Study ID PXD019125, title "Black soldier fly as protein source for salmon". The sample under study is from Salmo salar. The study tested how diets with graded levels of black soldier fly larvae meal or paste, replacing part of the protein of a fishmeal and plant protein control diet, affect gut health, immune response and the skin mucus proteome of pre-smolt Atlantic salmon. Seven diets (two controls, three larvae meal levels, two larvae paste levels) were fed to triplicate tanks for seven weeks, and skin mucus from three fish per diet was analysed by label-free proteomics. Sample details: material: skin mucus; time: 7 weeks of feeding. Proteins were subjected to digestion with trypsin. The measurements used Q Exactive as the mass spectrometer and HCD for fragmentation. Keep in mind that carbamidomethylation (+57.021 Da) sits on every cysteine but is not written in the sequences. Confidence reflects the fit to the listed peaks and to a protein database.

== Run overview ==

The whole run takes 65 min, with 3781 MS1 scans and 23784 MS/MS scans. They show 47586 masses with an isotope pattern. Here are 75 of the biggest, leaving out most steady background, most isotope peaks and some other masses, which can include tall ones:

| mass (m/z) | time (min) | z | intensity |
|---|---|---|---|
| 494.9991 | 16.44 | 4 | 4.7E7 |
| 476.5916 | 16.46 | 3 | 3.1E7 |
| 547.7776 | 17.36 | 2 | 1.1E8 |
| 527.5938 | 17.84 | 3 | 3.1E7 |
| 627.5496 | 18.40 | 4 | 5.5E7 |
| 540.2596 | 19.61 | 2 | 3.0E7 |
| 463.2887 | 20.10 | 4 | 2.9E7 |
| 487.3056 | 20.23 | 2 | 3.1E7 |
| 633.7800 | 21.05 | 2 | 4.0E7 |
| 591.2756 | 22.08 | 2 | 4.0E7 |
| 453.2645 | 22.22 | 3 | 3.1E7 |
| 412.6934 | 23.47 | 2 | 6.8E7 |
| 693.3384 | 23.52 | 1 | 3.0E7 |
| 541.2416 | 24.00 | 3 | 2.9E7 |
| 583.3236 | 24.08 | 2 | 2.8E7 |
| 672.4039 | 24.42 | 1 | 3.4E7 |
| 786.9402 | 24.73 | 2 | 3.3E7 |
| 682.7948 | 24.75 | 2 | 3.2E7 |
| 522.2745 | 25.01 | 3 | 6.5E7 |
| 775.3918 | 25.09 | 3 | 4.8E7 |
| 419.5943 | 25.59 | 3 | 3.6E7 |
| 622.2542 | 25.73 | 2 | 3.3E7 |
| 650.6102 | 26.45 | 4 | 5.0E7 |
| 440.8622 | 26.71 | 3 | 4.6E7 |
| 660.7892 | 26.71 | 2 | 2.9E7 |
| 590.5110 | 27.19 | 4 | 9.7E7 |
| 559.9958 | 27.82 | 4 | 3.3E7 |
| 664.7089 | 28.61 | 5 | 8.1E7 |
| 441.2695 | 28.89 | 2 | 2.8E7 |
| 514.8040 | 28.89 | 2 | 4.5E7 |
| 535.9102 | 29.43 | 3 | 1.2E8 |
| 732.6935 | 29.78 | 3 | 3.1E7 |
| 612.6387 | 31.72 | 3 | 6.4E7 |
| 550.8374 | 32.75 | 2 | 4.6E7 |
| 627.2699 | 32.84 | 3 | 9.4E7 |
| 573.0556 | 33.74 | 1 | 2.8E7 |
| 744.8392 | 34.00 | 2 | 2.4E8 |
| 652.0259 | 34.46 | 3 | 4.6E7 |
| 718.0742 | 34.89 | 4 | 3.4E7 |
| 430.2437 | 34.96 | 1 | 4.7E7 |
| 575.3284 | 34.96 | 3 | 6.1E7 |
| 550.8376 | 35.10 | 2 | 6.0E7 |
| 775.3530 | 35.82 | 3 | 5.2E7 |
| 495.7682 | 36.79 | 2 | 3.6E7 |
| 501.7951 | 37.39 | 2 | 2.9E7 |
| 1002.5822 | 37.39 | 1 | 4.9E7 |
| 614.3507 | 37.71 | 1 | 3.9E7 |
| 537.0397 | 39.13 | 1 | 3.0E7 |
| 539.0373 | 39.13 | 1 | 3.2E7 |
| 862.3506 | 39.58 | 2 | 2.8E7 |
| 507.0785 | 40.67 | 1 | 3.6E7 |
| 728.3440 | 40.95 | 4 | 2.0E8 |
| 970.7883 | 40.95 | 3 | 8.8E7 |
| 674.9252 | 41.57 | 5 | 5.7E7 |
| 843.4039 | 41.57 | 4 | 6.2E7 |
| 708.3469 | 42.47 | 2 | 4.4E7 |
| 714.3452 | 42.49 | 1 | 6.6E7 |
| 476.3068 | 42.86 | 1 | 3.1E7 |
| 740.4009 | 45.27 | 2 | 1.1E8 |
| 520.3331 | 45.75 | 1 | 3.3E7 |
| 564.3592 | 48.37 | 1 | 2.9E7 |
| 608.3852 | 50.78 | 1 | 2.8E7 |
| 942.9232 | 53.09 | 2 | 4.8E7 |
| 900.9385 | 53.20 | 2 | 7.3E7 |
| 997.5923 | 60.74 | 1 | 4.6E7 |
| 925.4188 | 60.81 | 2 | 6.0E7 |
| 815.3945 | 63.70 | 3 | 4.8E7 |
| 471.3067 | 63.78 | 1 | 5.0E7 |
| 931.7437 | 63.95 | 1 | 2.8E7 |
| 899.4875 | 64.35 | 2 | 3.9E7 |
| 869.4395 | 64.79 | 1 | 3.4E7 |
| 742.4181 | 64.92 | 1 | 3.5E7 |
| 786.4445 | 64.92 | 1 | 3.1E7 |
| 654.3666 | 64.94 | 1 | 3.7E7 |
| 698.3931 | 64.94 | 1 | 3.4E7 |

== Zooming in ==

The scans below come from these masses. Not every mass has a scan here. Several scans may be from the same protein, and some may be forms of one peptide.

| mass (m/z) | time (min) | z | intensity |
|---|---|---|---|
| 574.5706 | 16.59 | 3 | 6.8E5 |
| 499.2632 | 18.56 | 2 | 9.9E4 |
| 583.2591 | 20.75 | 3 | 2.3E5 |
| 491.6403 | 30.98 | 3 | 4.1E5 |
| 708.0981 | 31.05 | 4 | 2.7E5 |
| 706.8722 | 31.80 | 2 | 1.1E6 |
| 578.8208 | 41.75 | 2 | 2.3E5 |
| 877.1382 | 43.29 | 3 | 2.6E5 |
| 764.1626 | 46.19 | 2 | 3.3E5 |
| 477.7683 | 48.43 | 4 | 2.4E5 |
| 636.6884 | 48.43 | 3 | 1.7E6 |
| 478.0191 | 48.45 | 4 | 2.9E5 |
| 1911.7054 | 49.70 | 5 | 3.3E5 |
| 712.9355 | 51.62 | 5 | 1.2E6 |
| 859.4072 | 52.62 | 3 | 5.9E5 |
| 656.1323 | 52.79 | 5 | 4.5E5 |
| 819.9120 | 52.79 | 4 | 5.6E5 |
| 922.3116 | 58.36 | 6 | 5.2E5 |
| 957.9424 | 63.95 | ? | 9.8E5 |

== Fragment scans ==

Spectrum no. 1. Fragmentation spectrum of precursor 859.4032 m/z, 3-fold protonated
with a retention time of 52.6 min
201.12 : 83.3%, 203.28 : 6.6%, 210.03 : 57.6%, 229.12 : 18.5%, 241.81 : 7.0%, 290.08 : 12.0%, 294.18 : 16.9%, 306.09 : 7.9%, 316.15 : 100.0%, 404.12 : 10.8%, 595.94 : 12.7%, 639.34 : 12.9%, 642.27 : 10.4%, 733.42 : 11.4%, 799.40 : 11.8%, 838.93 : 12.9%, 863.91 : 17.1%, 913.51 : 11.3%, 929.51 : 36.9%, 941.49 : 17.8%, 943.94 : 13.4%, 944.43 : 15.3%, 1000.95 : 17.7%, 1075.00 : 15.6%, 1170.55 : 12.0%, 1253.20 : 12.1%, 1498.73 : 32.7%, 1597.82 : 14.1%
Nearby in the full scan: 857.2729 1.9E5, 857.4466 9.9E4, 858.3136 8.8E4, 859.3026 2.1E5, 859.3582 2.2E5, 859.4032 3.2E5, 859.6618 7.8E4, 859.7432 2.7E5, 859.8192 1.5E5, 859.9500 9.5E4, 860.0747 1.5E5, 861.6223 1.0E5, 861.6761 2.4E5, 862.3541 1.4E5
Possible sequences:
1. SLDLFNCEVTNLNDYRDNVFK [very likely]
From: Acidic leucine-rich nuclear phosphoprotein 32 family member (LOC106587733, A0ABM3E103)
Ion assignments: y2 = 294.18, y7 = 941.49, y9 = 1170.55, y12 = 1498.73, y13 = 1597.82, y13++ = 799.40, y14++ = 863.91, y15++ = 943.94, y16++ = 1000.95, b2 = 201.12, b3 = 316.15, LD internal = 229.12, CE internal = 290.08, NCE internal = 404.12

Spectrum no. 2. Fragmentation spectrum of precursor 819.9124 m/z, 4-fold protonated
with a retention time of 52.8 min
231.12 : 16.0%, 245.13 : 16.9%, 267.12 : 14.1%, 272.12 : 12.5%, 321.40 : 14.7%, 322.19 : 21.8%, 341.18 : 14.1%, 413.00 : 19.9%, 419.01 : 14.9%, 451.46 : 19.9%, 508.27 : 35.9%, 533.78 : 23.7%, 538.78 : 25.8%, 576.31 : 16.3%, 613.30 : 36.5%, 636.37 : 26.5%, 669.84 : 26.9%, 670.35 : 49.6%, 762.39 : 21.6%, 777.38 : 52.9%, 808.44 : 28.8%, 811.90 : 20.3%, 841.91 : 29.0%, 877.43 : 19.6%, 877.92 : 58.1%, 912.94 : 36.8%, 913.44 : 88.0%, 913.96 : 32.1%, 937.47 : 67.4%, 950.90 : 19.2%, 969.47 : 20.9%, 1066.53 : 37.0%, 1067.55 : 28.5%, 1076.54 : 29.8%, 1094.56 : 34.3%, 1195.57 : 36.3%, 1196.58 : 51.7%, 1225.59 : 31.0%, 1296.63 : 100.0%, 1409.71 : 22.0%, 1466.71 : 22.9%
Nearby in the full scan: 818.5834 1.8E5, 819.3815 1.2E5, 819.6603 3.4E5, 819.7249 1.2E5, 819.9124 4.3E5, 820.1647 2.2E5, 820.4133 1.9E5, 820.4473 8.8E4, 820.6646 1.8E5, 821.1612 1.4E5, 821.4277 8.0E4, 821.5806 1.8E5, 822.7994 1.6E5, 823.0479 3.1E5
Possible sequences:
1. VSKHPDESTLMLIAAESGLTEEETAKWFR as its M+1 isotope [near certain]
From: Homeodomain-only protein (hopx, A0A1S3ST53)
Ion assignments: y2 = 322.19, y3 = 508.27, y4 = 636.37, y6 = 808.44, y7 = 937.47, y8 = 1066.53, y8++ = 533.78, y9 = 1195.57, y10 = 1296.63, y11 = 1409.71, y12 = 1466.71, y13++ = 777.38, y14++ = 841.91, y15++ = 877.43, y16++ = 912.94, y17++ = 969.47, b10 = 1094.56, b11 = 1225.59, b11++ = 613.30, b12++ = 669.84, b10-H2O = 1076.54, b10-H2O++ = 538.78, LM internal = 245.13, AAE internal = 272.12, b12++ isotope = 670.35, y16++ isotope = 913.44

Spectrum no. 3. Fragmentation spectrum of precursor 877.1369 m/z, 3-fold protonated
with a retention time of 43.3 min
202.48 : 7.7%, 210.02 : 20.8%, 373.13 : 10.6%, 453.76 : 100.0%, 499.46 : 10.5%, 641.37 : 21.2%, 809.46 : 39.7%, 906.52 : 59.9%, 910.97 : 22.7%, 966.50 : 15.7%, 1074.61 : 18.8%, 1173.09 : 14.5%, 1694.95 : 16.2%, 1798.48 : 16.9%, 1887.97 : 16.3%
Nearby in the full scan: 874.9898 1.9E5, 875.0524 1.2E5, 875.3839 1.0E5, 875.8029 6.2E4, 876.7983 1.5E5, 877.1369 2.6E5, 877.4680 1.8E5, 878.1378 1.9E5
Possible sequences:
1. AVINGEILGMDRDVAPAPPAPAANLR as its M+1 isotope [toss-up]
From: Papilin-like (LOC106571140, A0A1S3M8B9), if the peptide is right
Ion assignments: y6 = 641.37, y8 = 809.46, y9 = 906.52, y9++ = 453.76, y11 = 1074.61, y19++ = 966.50, y23++ = 1173.09

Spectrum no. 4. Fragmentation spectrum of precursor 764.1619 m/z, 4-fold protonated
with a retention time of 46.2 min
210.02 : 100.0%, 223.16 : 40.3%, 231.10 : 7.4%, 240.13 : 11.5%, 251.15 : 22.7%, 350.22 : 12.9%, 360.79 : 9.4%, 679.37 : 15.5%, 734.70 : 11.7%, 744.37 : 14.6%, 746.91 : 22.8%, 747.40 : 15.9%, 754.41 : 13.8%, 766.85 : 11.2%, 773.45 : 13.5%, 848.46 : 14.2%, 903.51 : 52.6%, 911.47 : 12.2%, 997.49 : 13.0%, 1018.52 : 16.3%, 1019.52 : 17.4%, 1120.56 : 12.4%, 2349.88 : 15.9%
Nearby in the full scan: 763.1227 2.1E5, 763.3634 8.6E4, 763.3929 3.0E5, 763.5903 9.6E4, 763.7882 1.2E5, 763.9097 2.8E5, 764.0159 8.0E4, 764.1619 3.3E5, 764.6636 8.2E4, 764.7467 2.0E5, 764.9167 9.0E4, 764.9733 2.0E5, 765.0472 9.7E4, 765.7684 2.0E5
Possible sequences:
1. HIVLESGKEILTGDVGTTIADPYLHFVK as its M+1 isotope [toss-up]
From: Cofilin-2 (COF2, B9EQF1), if the peptide is right
Ion assignments: y7 = 903.51, y8 = 1018.52, b2 = 251.15, b3 = 350.22, b6 = 679.37, b14++ = 746.91, a2 = 223.16, y8 isotope = 1019.52

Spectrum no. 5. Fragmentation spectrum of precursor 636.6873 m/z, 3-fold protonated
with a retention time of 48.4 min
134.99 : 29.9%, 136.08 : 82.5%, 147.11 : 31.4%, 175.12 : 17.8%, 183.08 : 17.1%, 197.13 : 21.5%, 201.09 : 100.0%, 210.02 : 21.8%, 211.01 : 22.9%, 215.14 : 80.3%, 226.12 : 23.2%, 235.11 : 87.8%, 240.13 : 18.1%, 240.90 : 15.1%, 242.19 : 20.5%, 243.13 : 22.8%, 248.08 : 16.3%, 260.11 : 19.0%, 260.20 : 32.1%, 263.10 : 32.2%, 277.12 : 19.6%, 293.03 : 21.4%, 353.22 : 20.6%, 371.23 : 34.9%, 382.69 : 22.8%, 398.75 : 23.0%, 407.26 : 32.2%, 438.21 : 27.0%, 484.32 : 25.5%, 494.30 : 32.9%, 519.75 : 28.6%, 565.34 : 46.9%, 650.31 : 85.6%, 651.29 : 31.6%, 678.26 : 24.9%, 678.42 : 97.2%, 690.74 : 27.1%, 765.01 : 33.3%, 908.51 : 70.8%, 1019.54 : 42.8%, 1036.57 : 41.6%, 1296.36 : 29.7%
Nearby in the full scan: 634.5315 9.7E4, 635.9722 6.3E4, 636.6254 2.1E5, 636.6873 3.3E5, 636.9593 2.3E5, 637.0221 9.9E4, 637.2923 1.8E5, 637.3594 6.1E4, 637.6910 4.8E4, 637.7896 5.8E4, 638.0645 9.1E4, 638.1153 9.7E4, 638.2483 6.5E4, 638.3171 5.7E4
Possible sequences:
1. KELKELMQTELASFLK [near certain]
From: S100 calcium binding protein (s100, Q0KFS2)
Ion assignments: y1 = 147.11, y2 = 260.20, y3 = 407.26, y4 = 494.30, y5 = 565.34, y6 = 678.42, y8 = 908.51, y9 = 1036.57, b3 = 371.23, y2-H2O = 242.19, y9-NH3 = 1019.54, b2-H2O = 240.13, b3-H2O = 353.22

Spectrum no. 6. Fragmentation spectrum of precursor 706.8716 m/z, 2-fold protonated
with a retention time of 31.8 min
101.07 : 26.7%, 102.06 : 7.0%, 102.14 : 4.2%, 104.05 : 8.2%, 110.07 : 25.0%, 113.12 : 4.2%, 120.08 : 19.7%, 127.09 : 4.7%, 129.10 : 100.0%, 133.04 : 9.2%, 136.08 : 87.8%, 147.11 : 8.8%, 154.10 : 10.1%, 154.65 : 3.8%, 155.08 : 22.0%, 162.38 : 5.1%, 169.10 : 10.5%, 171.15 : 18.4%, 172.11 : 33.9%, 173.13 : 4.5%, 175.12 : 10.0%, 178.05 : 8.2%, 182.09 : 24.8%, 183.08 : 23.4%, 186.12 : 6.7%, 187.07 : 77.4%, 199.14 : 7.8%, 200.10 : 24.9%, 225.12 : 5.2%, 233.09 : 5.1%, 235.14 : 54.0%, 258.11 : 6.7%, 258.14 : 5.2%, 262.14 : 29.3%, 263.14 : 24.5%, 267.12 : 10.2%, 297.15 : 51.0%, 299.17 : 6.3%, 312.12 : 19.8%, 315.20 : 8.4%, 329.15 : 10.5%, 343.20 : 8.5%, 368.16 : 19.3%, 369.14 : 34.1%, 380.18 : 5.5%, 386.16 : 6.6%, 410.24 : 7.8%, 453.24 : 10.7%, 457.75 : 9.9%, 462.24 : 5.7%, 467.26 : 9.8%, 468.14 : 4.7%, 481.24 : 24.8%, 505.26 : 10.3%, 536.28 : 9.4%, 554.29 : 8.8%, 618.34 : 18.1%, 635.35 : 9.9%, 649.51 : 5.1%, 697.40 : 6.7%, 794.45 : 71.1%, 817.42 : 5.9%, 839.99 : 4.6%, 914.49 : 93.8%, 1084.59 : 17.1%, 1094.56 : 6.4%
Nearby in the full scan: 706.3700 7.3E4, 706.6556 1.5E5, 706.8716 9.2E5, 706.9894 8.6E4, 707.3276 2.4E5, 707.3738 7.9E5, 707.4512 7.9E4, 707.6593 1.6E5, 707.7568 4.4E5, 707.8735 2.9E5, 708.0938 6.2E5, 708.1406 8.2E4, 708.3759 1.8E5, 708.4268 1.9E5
Possible sequences:
1. QAEGLPAQLGSVKD [near certain]
From: Homeodomain-only protein (hopx, A0A1S3ST53)
Ion assignments: y2 = 262.14, y5 = 505.26, y6 = 618.34, y9 = 914.49, y9++ = 457.75, y11 = 1084.59, b2 = 200.10, b3 = 329.15, b4 = 386.16, y3-H2O = 343.20, b2-H2O = 182.09, b2-NH3 = 183.08, b3-NH3 = 312.12, b4-H2O = 368.16, b4-NH3 = 369.14, b5-H2O = 481.24, a1 = 101.07, a2 = 172.11, AEG internal = 258.11, LGS internal = 258.14, PAQ internal = 297.15, QLG internal = 299.17, SVK internal = 315.20, LPAQ internal = 410.24, PAQLG internal = 467.26, PAQLGS internal = 554.29, Imm-E = 102.06

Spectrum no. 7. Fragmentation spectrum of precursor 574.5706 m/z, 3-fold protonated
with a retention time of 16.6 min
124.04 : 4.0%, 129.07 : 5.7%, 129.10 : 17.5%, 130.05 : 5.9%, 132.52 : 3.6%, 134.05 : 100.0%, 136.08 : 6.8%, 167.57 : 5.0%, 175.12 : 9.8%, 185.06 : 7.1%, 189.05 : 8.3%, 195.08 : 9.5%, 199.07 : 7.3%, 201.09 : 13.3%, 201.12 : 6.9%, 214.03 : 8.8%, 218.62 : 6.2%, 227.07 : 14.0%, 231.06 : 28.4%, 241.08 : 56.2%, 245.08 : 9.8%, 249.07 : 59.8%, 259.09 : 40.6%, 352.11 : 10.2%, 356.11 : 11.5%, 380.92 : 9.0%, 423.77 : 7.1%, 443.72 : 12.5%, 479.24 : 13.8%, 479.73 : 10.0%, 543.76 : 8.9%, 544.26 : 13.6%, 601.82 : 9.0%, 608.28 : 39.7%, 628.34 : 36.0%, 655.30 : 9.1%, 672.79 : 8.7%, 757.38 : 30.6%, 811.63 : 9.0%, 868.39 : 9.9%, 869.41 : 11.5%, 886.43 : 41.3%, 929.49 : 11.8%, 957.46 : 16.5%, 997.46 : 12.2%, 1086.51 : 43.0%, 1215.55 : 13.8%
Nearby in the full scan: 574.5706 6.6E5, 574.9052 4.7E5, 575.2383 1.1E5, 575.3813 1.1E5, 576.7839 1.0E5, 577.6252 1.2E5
Possible sequences:
1. KRDLDEEAEEEEDD [near certain]
From: Acidic leucine-rich nuclear phosphoprotein 32 family member (LOC106587733, A0ABM3E103)
Ion assignments: y1 = 134.05, y2 = 249.07, b5 = 628.34, b6 = 757.38, b7 = 886.43, b7++ = 443.72, b8 = 957.46, b8++ = 479.24, b9 = 1086.51, b9++ = 543.76, b10 = 1215.55, b10++ = 608.28, b11++ = 672.79, y2-H2O = 231.06, EA internal = 201.09, DE-H2O internal = 227.07, EE-H2O internal = 241.08, DE internal = 245.08, EE internal = 259.09

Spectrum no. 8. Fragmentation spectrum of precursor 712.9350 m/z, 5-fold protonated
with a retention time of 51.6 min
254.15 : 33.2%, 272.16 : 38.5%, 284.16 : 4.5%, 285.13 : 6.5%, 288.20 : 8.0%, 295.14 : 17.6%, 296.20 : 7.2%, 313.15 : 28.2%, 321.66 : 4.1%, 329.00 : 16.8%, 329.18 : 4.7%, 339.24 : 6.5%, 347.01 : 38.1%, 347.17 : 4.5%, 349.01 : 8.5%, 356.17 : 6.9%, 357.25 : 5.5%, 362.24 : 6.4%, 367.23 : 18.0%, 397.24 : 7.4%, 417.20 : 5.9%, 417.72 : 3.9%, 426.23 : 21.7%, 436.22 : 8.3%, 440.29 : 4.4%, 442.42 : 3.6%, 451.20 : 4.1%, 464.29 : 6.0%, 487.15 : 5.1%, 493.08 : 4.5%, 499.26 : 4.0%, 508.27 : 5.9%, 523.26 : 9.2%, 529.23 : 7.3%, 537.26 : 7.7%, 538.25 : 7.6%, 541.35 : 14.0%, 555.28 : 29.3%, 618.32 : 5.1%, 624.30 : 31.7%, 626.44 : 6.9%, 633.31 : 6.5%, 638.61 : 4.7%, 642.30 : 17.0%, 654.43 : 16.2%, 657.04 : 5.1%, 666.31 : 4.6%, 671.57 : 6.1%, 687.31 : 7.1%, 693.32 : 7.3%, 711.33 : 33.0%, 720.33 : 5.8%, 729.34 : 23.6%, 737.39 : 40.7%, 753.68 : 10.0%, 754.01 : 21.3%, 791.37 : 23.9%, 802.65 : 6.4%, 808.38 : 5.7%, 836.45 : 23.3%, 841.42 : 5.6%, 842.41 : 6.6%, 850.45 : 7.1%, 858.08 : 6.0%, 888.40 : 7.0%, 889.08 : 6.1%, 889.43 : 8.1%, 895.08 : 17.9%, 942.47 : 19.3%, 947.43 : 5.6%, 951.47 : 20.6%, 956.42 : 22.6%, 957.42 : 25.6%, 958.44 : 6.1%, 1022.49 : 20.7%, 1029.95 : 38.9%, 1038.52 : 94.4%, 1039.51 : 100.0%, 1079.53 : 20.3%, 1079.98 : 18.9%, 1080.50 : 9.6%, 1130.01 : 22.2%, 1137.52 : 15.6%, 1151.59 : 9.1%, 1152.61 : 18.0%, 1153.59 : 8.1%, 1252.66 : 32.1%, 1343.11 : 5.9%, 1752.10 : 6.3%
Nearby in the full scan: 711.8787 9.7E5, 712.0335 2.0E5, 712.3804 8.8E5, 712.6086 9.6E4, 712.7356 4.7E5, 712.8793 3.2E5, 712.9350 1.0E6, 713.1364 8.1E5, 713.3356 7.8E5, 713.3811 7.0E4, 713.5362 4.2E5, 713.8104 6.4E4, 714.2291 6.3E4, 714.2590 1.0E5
Possible sequences:
1. PSQLESSMQSLITVFHCYADKDGDCNTLSKK as its M+1 isotope [near certain]
From: S100 calcium binding protein (s100, Q0KFS2)
Ion assignments: y3 = 362.24, y7 = 850.45, y9 = 1022.49, y10 = 1137.52, y11++ = 633.31, y16++ = 956.42, y17++ = 1029.95, y19++ = 1130.01, y19+++ = 753.68, y20+++ = 791.37, y22+++ = 858.08, y30^5 = 693.32, b3 = 313.15, b4 = 426.23, b5 = 555.28, b6 = 642.30, b7 = 729.34, b21+++ = 808.38, b25+++ = 957.42, y16-H2O++ = 947.43, b3-H2O = 295.14, b5-H2O = 537.26, b5-NH3 = 538.25, b6-H2O = 624.30, b7-H2O = 711.33, SQL internal = 329.18, LESS internal = 417.20, y19+++ isotope = 754.01

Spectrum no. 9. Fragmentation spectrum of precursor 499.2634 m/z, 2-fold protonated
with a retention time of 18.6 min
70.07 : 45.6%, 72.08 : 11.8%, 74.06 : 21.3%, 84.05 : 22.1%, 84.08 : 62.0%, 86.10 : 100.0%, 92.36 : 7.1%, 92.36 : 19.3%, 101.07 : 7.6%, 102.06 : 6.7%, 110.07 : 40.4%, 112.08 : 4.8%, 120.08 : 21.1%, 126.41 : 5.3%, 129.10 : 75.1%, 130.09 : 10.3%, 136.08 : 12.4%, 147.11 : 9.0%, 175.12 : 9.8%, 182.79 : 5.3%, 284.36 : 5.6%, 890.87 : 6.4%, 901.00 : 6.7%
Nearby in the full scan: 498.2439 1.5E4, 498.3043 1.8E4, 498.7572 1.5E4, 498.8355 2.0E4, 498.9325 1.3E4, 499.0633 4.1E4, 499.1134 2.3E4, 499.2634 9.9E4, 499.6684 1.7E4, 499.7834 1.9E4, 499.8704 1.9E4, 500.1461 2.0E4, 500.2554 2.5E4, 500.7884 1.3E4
Possible sequences: none found

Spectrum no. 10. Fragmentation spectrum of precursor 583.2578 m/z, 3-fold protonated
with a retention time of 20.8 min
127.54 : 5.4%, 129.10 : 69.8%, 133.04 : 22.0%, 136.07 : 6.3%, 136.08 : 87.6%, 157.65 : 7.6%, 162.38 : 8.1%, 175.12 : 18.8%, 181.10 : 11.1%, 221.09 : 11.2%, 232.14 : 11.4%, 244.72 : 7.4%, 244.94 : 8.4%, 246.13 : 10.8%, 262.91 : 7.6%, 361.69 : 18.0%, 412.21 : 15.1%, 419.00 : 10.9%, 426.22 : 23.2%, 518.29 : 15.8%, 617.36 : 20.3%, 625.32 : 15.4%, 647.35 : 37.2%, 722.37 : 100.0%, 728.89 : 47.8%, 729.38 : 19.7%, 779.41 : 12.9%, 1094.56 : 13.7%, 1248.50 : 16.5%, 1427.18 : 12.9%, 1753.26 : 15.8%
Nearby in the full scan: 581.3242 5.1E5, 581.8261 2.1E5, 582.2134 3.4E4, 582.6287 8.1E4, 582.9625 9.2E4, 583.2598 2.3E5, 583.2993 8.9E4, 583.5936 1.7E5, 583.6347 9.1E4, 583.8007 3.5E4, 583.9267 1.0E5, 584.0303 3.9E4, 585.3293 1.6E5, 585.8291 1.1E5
Possible sequences:
1. YGCCLDGVTPAQGHGR [very likely]
From: Papilin-like (LOC106571140, A0A1S3M8B9)
Ion assignments: y1 = 175.12, y2 = 232.14, y4 = 426.22, y6 = 625.32, y7 = 722.37, y7++ = 361.69, y8++ = 412.21, b2 = 221.09, Imm-C(cam) = 133.04, Imm-Y = 136.08

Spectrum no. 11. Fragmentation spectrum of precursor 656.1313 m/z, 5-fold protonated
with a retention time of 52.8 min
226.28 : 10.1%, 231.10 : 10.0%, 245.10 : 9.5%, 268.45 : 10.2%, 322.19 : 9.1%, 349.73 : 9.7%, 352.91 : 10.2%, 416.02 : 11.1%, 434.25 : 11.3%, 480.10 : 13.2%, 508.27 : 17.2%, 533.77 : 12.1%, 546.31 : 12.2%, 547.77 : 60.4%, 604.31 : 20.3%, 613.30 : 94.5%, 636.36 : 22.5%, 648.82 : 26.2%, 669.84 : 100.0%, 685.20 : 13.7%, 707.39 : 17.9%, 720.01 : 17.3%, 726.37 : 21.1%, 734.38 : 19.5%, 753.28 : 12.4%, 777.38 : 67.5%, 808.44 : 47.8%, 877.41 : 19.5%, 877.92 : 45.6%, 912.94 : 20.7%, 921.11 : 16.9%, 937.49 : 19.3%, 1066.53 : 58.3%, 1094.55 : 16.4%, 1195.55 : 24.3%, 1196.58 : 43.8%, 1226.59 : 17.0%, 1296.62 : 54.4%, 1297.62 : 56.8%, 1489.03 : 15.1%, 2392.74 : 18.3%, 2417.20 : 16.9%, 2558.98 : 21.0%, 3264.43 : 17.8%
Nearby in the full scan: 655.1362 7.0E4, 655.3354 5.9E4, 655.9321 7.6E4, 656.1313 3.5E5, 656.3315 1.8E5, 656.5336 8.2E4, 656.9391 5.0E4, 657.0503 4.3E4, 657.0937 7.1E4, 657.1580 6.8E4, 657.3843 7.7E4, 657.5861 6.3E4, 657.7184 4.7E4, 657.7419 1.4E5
Possible sequences:
1. VSKHPDESTLMLIAAESGLTEEETAKWFR as its M+1 isotope [near certain]
From: Homeodomain-only protein (hopx, A0A1S3ST53)
Ion assignments: y2 = 322.19, y3 = 508.27, y4 = 636.36, y5 = 707.39, y6 = 808.44, y7 = 937.49, y8 = 1066.53, y8++ = 533.77, y9 = 1195.55, y10 = 1296.62, y10++ = 648.82, y13++ = 777.38, y15++ = 877.41, y16++ = 912.94, b10 = 1094.55, b10++ = 547.77, b11++ = 613.30, b12++ = 669.84, b13++ = 726.37, y23-H2O++ = 1297.62, b4-H2O = 434.25, TE internal = 231.10, y15++ isotope = 877.92

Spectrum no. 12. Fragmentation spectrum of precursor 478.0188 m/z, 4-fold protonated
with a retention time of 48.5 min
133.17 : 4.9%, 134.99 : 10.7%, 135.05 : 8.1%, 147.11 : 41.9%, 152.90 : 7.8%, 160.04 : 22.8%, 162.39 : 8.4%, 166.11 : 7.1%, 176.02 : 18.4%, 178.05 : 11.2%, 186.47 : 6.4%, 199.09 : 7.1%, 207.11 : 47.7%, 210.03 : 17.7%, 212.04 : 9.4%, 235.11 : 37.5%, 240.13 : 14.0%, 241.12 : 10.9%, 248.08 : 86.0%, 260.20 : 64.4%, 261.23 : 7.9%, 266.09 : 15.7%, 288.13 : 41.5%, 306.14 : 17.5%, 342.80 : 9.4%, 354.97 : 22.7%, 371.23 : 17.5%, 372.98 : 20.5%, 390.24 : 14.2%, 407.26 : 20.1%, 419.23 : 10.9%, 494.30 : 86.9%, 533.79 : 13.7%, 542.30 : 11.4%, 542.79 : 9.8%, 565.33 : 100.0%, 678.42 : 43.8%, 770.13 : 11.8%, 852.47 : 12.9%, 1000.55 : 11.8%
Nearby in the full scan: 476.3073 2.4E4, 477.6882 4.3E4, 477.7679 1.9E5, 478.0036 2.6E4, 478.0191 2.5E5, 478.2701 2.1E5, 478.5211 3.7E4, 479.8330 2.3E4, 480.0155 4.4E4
Possible sequences:
1. KELKELMQTELASFLK as its M+1 isotope [near certain]
From: S100 calcium binding protein (s100, Q0KFS2)
Ion assignments: y1 = 147.11, y2 = 260.20, y3 = 407.26, y4 = 494.30, y5 = 565.33, y6 = 678.42, b3 = 371.23, b8 = 1000.55, y3-NH3 = 390.24, b2-H2O = 240.13, b2-NH3 = 241.12, SF-CO internal = 207.11, SF internal = 235.11, ASF-H2O internal = 288.13, ASF internal = 306.14, LASF internal = 419.23

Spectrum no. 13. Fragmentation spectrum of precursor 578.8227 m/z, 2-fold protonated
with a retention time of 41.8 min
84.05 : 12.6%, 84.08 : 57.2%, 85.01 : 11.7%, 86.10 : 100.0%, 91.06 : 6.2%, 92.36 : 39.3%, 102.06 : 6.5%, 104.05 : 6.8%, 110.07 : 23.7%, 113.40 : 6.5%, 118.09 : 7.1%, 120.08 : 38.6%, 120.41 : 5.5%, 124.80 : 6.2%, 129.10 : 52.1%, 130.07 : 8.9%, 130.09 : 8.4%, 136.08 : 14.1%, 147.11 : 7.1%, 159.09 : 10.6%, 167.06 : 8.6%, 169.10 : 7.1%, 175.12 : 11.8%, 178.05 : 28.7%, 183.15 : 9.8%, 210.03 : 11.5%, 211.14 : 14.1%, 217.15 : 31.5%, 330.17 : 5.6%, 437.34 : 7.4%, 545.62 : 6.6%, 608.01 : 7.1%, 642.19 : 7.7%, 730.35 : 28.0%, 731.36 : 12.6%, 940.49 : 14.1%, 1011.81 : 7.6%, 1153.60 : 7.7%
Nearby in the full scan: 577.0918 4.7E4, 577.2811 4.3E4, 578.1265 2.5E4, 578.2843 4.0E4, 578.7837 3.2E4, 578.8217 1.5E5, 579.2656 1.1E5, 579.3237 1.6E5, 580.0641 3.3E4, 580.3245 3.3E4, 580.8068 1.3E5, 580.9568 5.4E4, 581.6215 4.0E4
Possible sequences:
1. KQSEWAPLVV [very likely]
From: Branched-chain-amino-acid aminotransferase (LOC100195810, A0ABM3EWI2)
Ion assignments: y1 = 118.09, y2 = 217.15, b6 = 730.35, b8 = 940.49, Imm-E-H2O = 84.05, Imm-K-NH3 = 84.08, Imm-L/I = 86.10, Imm-E = 102.06, Imm-W = 159.09

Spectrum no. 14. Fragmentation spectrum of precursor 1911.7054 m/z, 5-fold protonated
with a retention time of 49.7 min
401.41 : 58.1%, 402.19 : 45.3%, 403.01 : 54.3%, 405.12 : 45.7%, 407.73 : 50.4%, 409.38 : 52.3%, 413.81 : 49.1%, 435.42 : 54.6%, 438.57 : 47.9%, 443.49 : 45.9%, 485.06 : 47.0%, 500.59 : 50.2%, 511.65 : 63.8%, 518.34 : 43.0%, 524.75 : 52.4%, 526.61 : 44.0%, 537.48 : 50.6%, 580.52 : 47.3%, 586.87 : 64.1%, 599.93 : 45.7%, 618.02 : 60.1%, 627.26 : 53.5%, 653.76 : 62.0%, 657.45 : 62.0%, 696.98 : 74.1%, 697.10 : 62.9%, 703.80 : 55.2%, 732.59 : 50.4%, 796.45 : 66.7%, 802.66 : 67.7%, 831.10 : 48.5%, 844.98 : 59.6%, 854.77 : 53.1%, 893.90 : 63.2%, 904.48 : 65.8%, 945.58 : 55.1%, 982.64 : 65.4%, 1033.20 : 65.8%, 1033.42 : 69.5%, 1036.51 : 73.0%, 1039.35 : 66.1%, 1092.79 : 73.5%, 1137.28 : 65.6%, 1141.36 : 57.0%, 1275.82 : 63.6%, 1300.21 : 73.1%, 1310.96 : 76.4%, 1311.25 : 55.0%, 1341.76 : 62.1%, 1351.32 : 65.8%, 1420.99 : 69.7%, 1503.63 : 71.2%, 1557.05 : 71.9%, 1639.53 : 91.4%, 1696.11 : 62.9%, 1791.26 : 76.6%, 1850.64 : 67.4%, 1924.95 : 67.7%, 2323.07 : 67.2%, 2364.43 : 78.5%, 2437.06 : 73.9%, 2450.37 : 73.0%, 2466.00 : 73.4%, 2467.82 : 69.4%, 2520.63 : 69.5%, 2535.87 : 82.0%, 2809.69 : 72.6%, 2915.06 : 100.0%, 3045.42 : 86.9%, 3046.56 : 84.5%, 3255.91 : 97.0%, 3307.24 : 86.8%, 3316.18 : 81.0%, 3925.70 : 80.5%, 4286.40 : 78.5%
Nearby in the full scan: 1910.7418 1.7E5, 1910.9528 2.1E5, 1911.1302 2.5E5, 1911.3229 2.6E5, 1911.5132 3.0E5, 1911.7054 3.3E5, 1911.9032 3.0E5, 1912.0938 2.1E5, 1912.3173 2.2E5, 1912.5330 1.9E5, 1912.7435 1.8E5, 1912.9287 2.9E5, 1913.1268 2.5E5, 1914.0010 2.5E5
Possible sequences: no peptide assigned

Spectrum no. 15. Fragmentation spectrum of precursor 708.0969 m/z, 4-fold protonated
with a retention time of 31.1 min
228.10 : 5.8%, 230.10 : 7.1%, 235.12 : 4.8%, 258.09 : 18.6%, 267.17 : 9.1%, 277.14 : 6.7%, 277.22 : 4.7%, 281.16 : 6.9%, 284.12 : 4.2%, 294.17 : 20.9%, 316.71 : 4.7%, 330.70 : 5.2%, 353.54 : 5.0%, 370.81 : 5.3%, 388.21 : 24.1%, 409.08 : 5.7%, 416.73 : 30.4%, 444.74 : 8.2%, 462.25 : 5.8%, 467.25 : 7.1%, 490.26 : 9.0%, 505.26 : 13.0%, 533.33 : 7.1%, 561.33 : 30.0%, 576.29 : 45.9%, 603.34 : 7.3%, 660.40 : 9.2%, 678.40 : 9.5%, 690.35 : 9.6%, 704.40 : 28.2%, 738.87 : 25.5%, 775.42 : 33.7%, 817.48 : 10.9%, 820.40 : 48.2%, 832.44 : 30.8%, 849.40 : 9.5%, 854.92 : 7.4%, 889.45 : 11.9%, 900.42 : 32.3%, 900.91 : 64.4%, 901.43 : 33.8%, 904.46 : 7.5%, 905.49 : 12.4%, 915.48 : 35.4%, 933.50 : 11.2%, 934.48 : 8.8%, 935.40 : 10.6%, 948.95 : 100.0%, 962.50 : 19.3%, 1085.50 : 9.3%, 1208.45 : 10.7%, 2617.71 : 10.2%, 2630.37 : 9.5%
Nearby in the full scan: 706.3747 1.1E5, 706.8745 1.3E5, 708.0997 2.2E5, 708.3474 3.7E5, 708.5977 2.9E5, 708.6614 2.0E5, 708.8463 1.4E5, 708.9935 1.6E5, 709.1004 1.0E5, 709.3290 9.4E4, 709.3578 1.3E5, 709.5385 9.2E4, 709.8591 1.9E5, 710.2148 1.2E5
Possible sequences:
1. HRPAVVDGTPCYVGRSDICIAGICR [near certain]
From: Papilin-like (LOC106571140, A0A1S3M8B9)
Ion assignments: y4 = 505.26, y5 = 576.29, y7 = 849.40, y8 = 962.50, y13++ = 738.87, y14++ = 820.40, y15++ = 900.42, y16++ = 948.95, y19++ = 1085.50, b2 = 294.17, b4 = 462.25, b5 = 561.33, b5++ = 281.16, b6 = 660.40, b6++ = 330.70, b7 = 775.42, b7++ = 388.21, b8 = 832.44, b8++ = 416.73, b9 = 933.50, b9++ = 467.25, b2-NH3 = 277.14, b9-H2O = 915.48, a5 = 533.33, a9 = 905.49, PC-CO internal = 230.10, PC internal = 258.09

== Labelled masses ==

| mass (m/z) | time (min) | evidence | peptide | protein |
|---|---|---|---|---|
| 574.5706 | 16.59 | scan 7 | KRDLDEEAEEEEDD | Acidic leucine-rich nuclear phosphoprotein 32 family member (A0ABM3E103) |
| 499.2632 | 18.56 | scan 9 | not assigned | - |
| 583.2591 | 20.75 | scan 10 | YGCCLDGVTPAQGHGR | Papilin-like (A0A1S3M8B9) |
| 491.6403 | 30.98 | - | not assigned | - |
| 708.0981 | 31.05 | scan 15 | HRPAVVDGTPCYVGRSDICIAGICR | Papilin-like (A0A1S3M8B9) |
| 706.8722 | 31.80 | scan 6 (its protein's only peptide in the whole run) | QAEGLPAQLGSVKD | hopx (rests on one peptide) |
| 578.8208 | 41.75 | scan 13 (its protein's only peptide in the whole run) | KQSEWAPLVV | Branched-chain-amino-acid aminotransferase (A0ABM3EWI2) (rests on one peptide) |
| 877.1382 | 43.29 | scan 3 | AVINGEILGMDRDVAPAPPAPAANLR as its M+1 isotope (uncertain) | Papilin-like (A0A1S3M8B9), if the peptide is right |
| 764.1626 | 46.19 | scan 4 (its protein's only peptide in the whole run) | HIVLESGKEILTGDVGTTIADPYLHFVK as its M+1 isotope (uncertain) | COF2, if the peptide is right (rests on one peptide) |
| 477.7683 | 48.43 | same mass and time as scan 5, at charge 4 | KELKELMQTELASFLK | s100 |
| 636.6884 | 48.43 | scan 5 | KELKELMQTELASFLK | s100 |
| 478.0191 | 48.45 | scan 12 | KELKELMQTELASFLK as its M+1 isotope | s100 |
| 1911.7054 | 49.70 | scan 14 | not assigned | - |
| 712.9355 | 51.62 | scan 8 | PSQLESSMQSLITVFHCYADKDGDCNTLSKK as its M+1 isotope | s100 |
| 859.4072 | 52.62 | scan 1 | SLDLFNCEVTNLNDYRDNVFK | Acidic leucine-rich nuclear phosphoprotein 32 family member (A0ABM3E103) |
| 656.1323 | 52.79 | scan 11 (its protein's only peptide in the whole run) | VSKHPDESTLMLIAAESGLTEEETAKWFR as its M+1 isotope | hopx (rests on one peptide) |
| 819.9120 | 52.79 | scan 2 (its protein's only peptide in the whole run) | VSKHPDESTLMLIAAESGLTEEETAKWFR as its M+1 isotope | hopx (rests on one peptide) |
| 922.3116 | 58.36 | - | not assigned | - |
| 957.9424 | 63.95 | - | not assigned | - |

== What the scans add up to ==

- Scans 1 and 7: 2 peptides of Acidic leucine-rich nuclear phosphoprotein 32 family member (LOC106587733, A0ABM3E103). These scans cover residues 143-163 and 263-276 of its 276 residues.
- Scans 2, 6 and 11: 2 peptides of Homeodomain-only protein (hopx, A0A1S3ST53). These scans cover residues 26-54 and 62-75 of its 75 residues.
- Scans 5, 8 and 12: 2 peptides of S100 calcium binding protein (s100, Q0KFS2). These scans cover residues 27-72 of its 155 residues.
- Scans 10 and 15: 2 peptides of Papilin-like (LOC106571140, A0A1S3M8B9). These scans cover residues 130-154 and 441-456 of its 565 residues. Scan 3 may belong here too.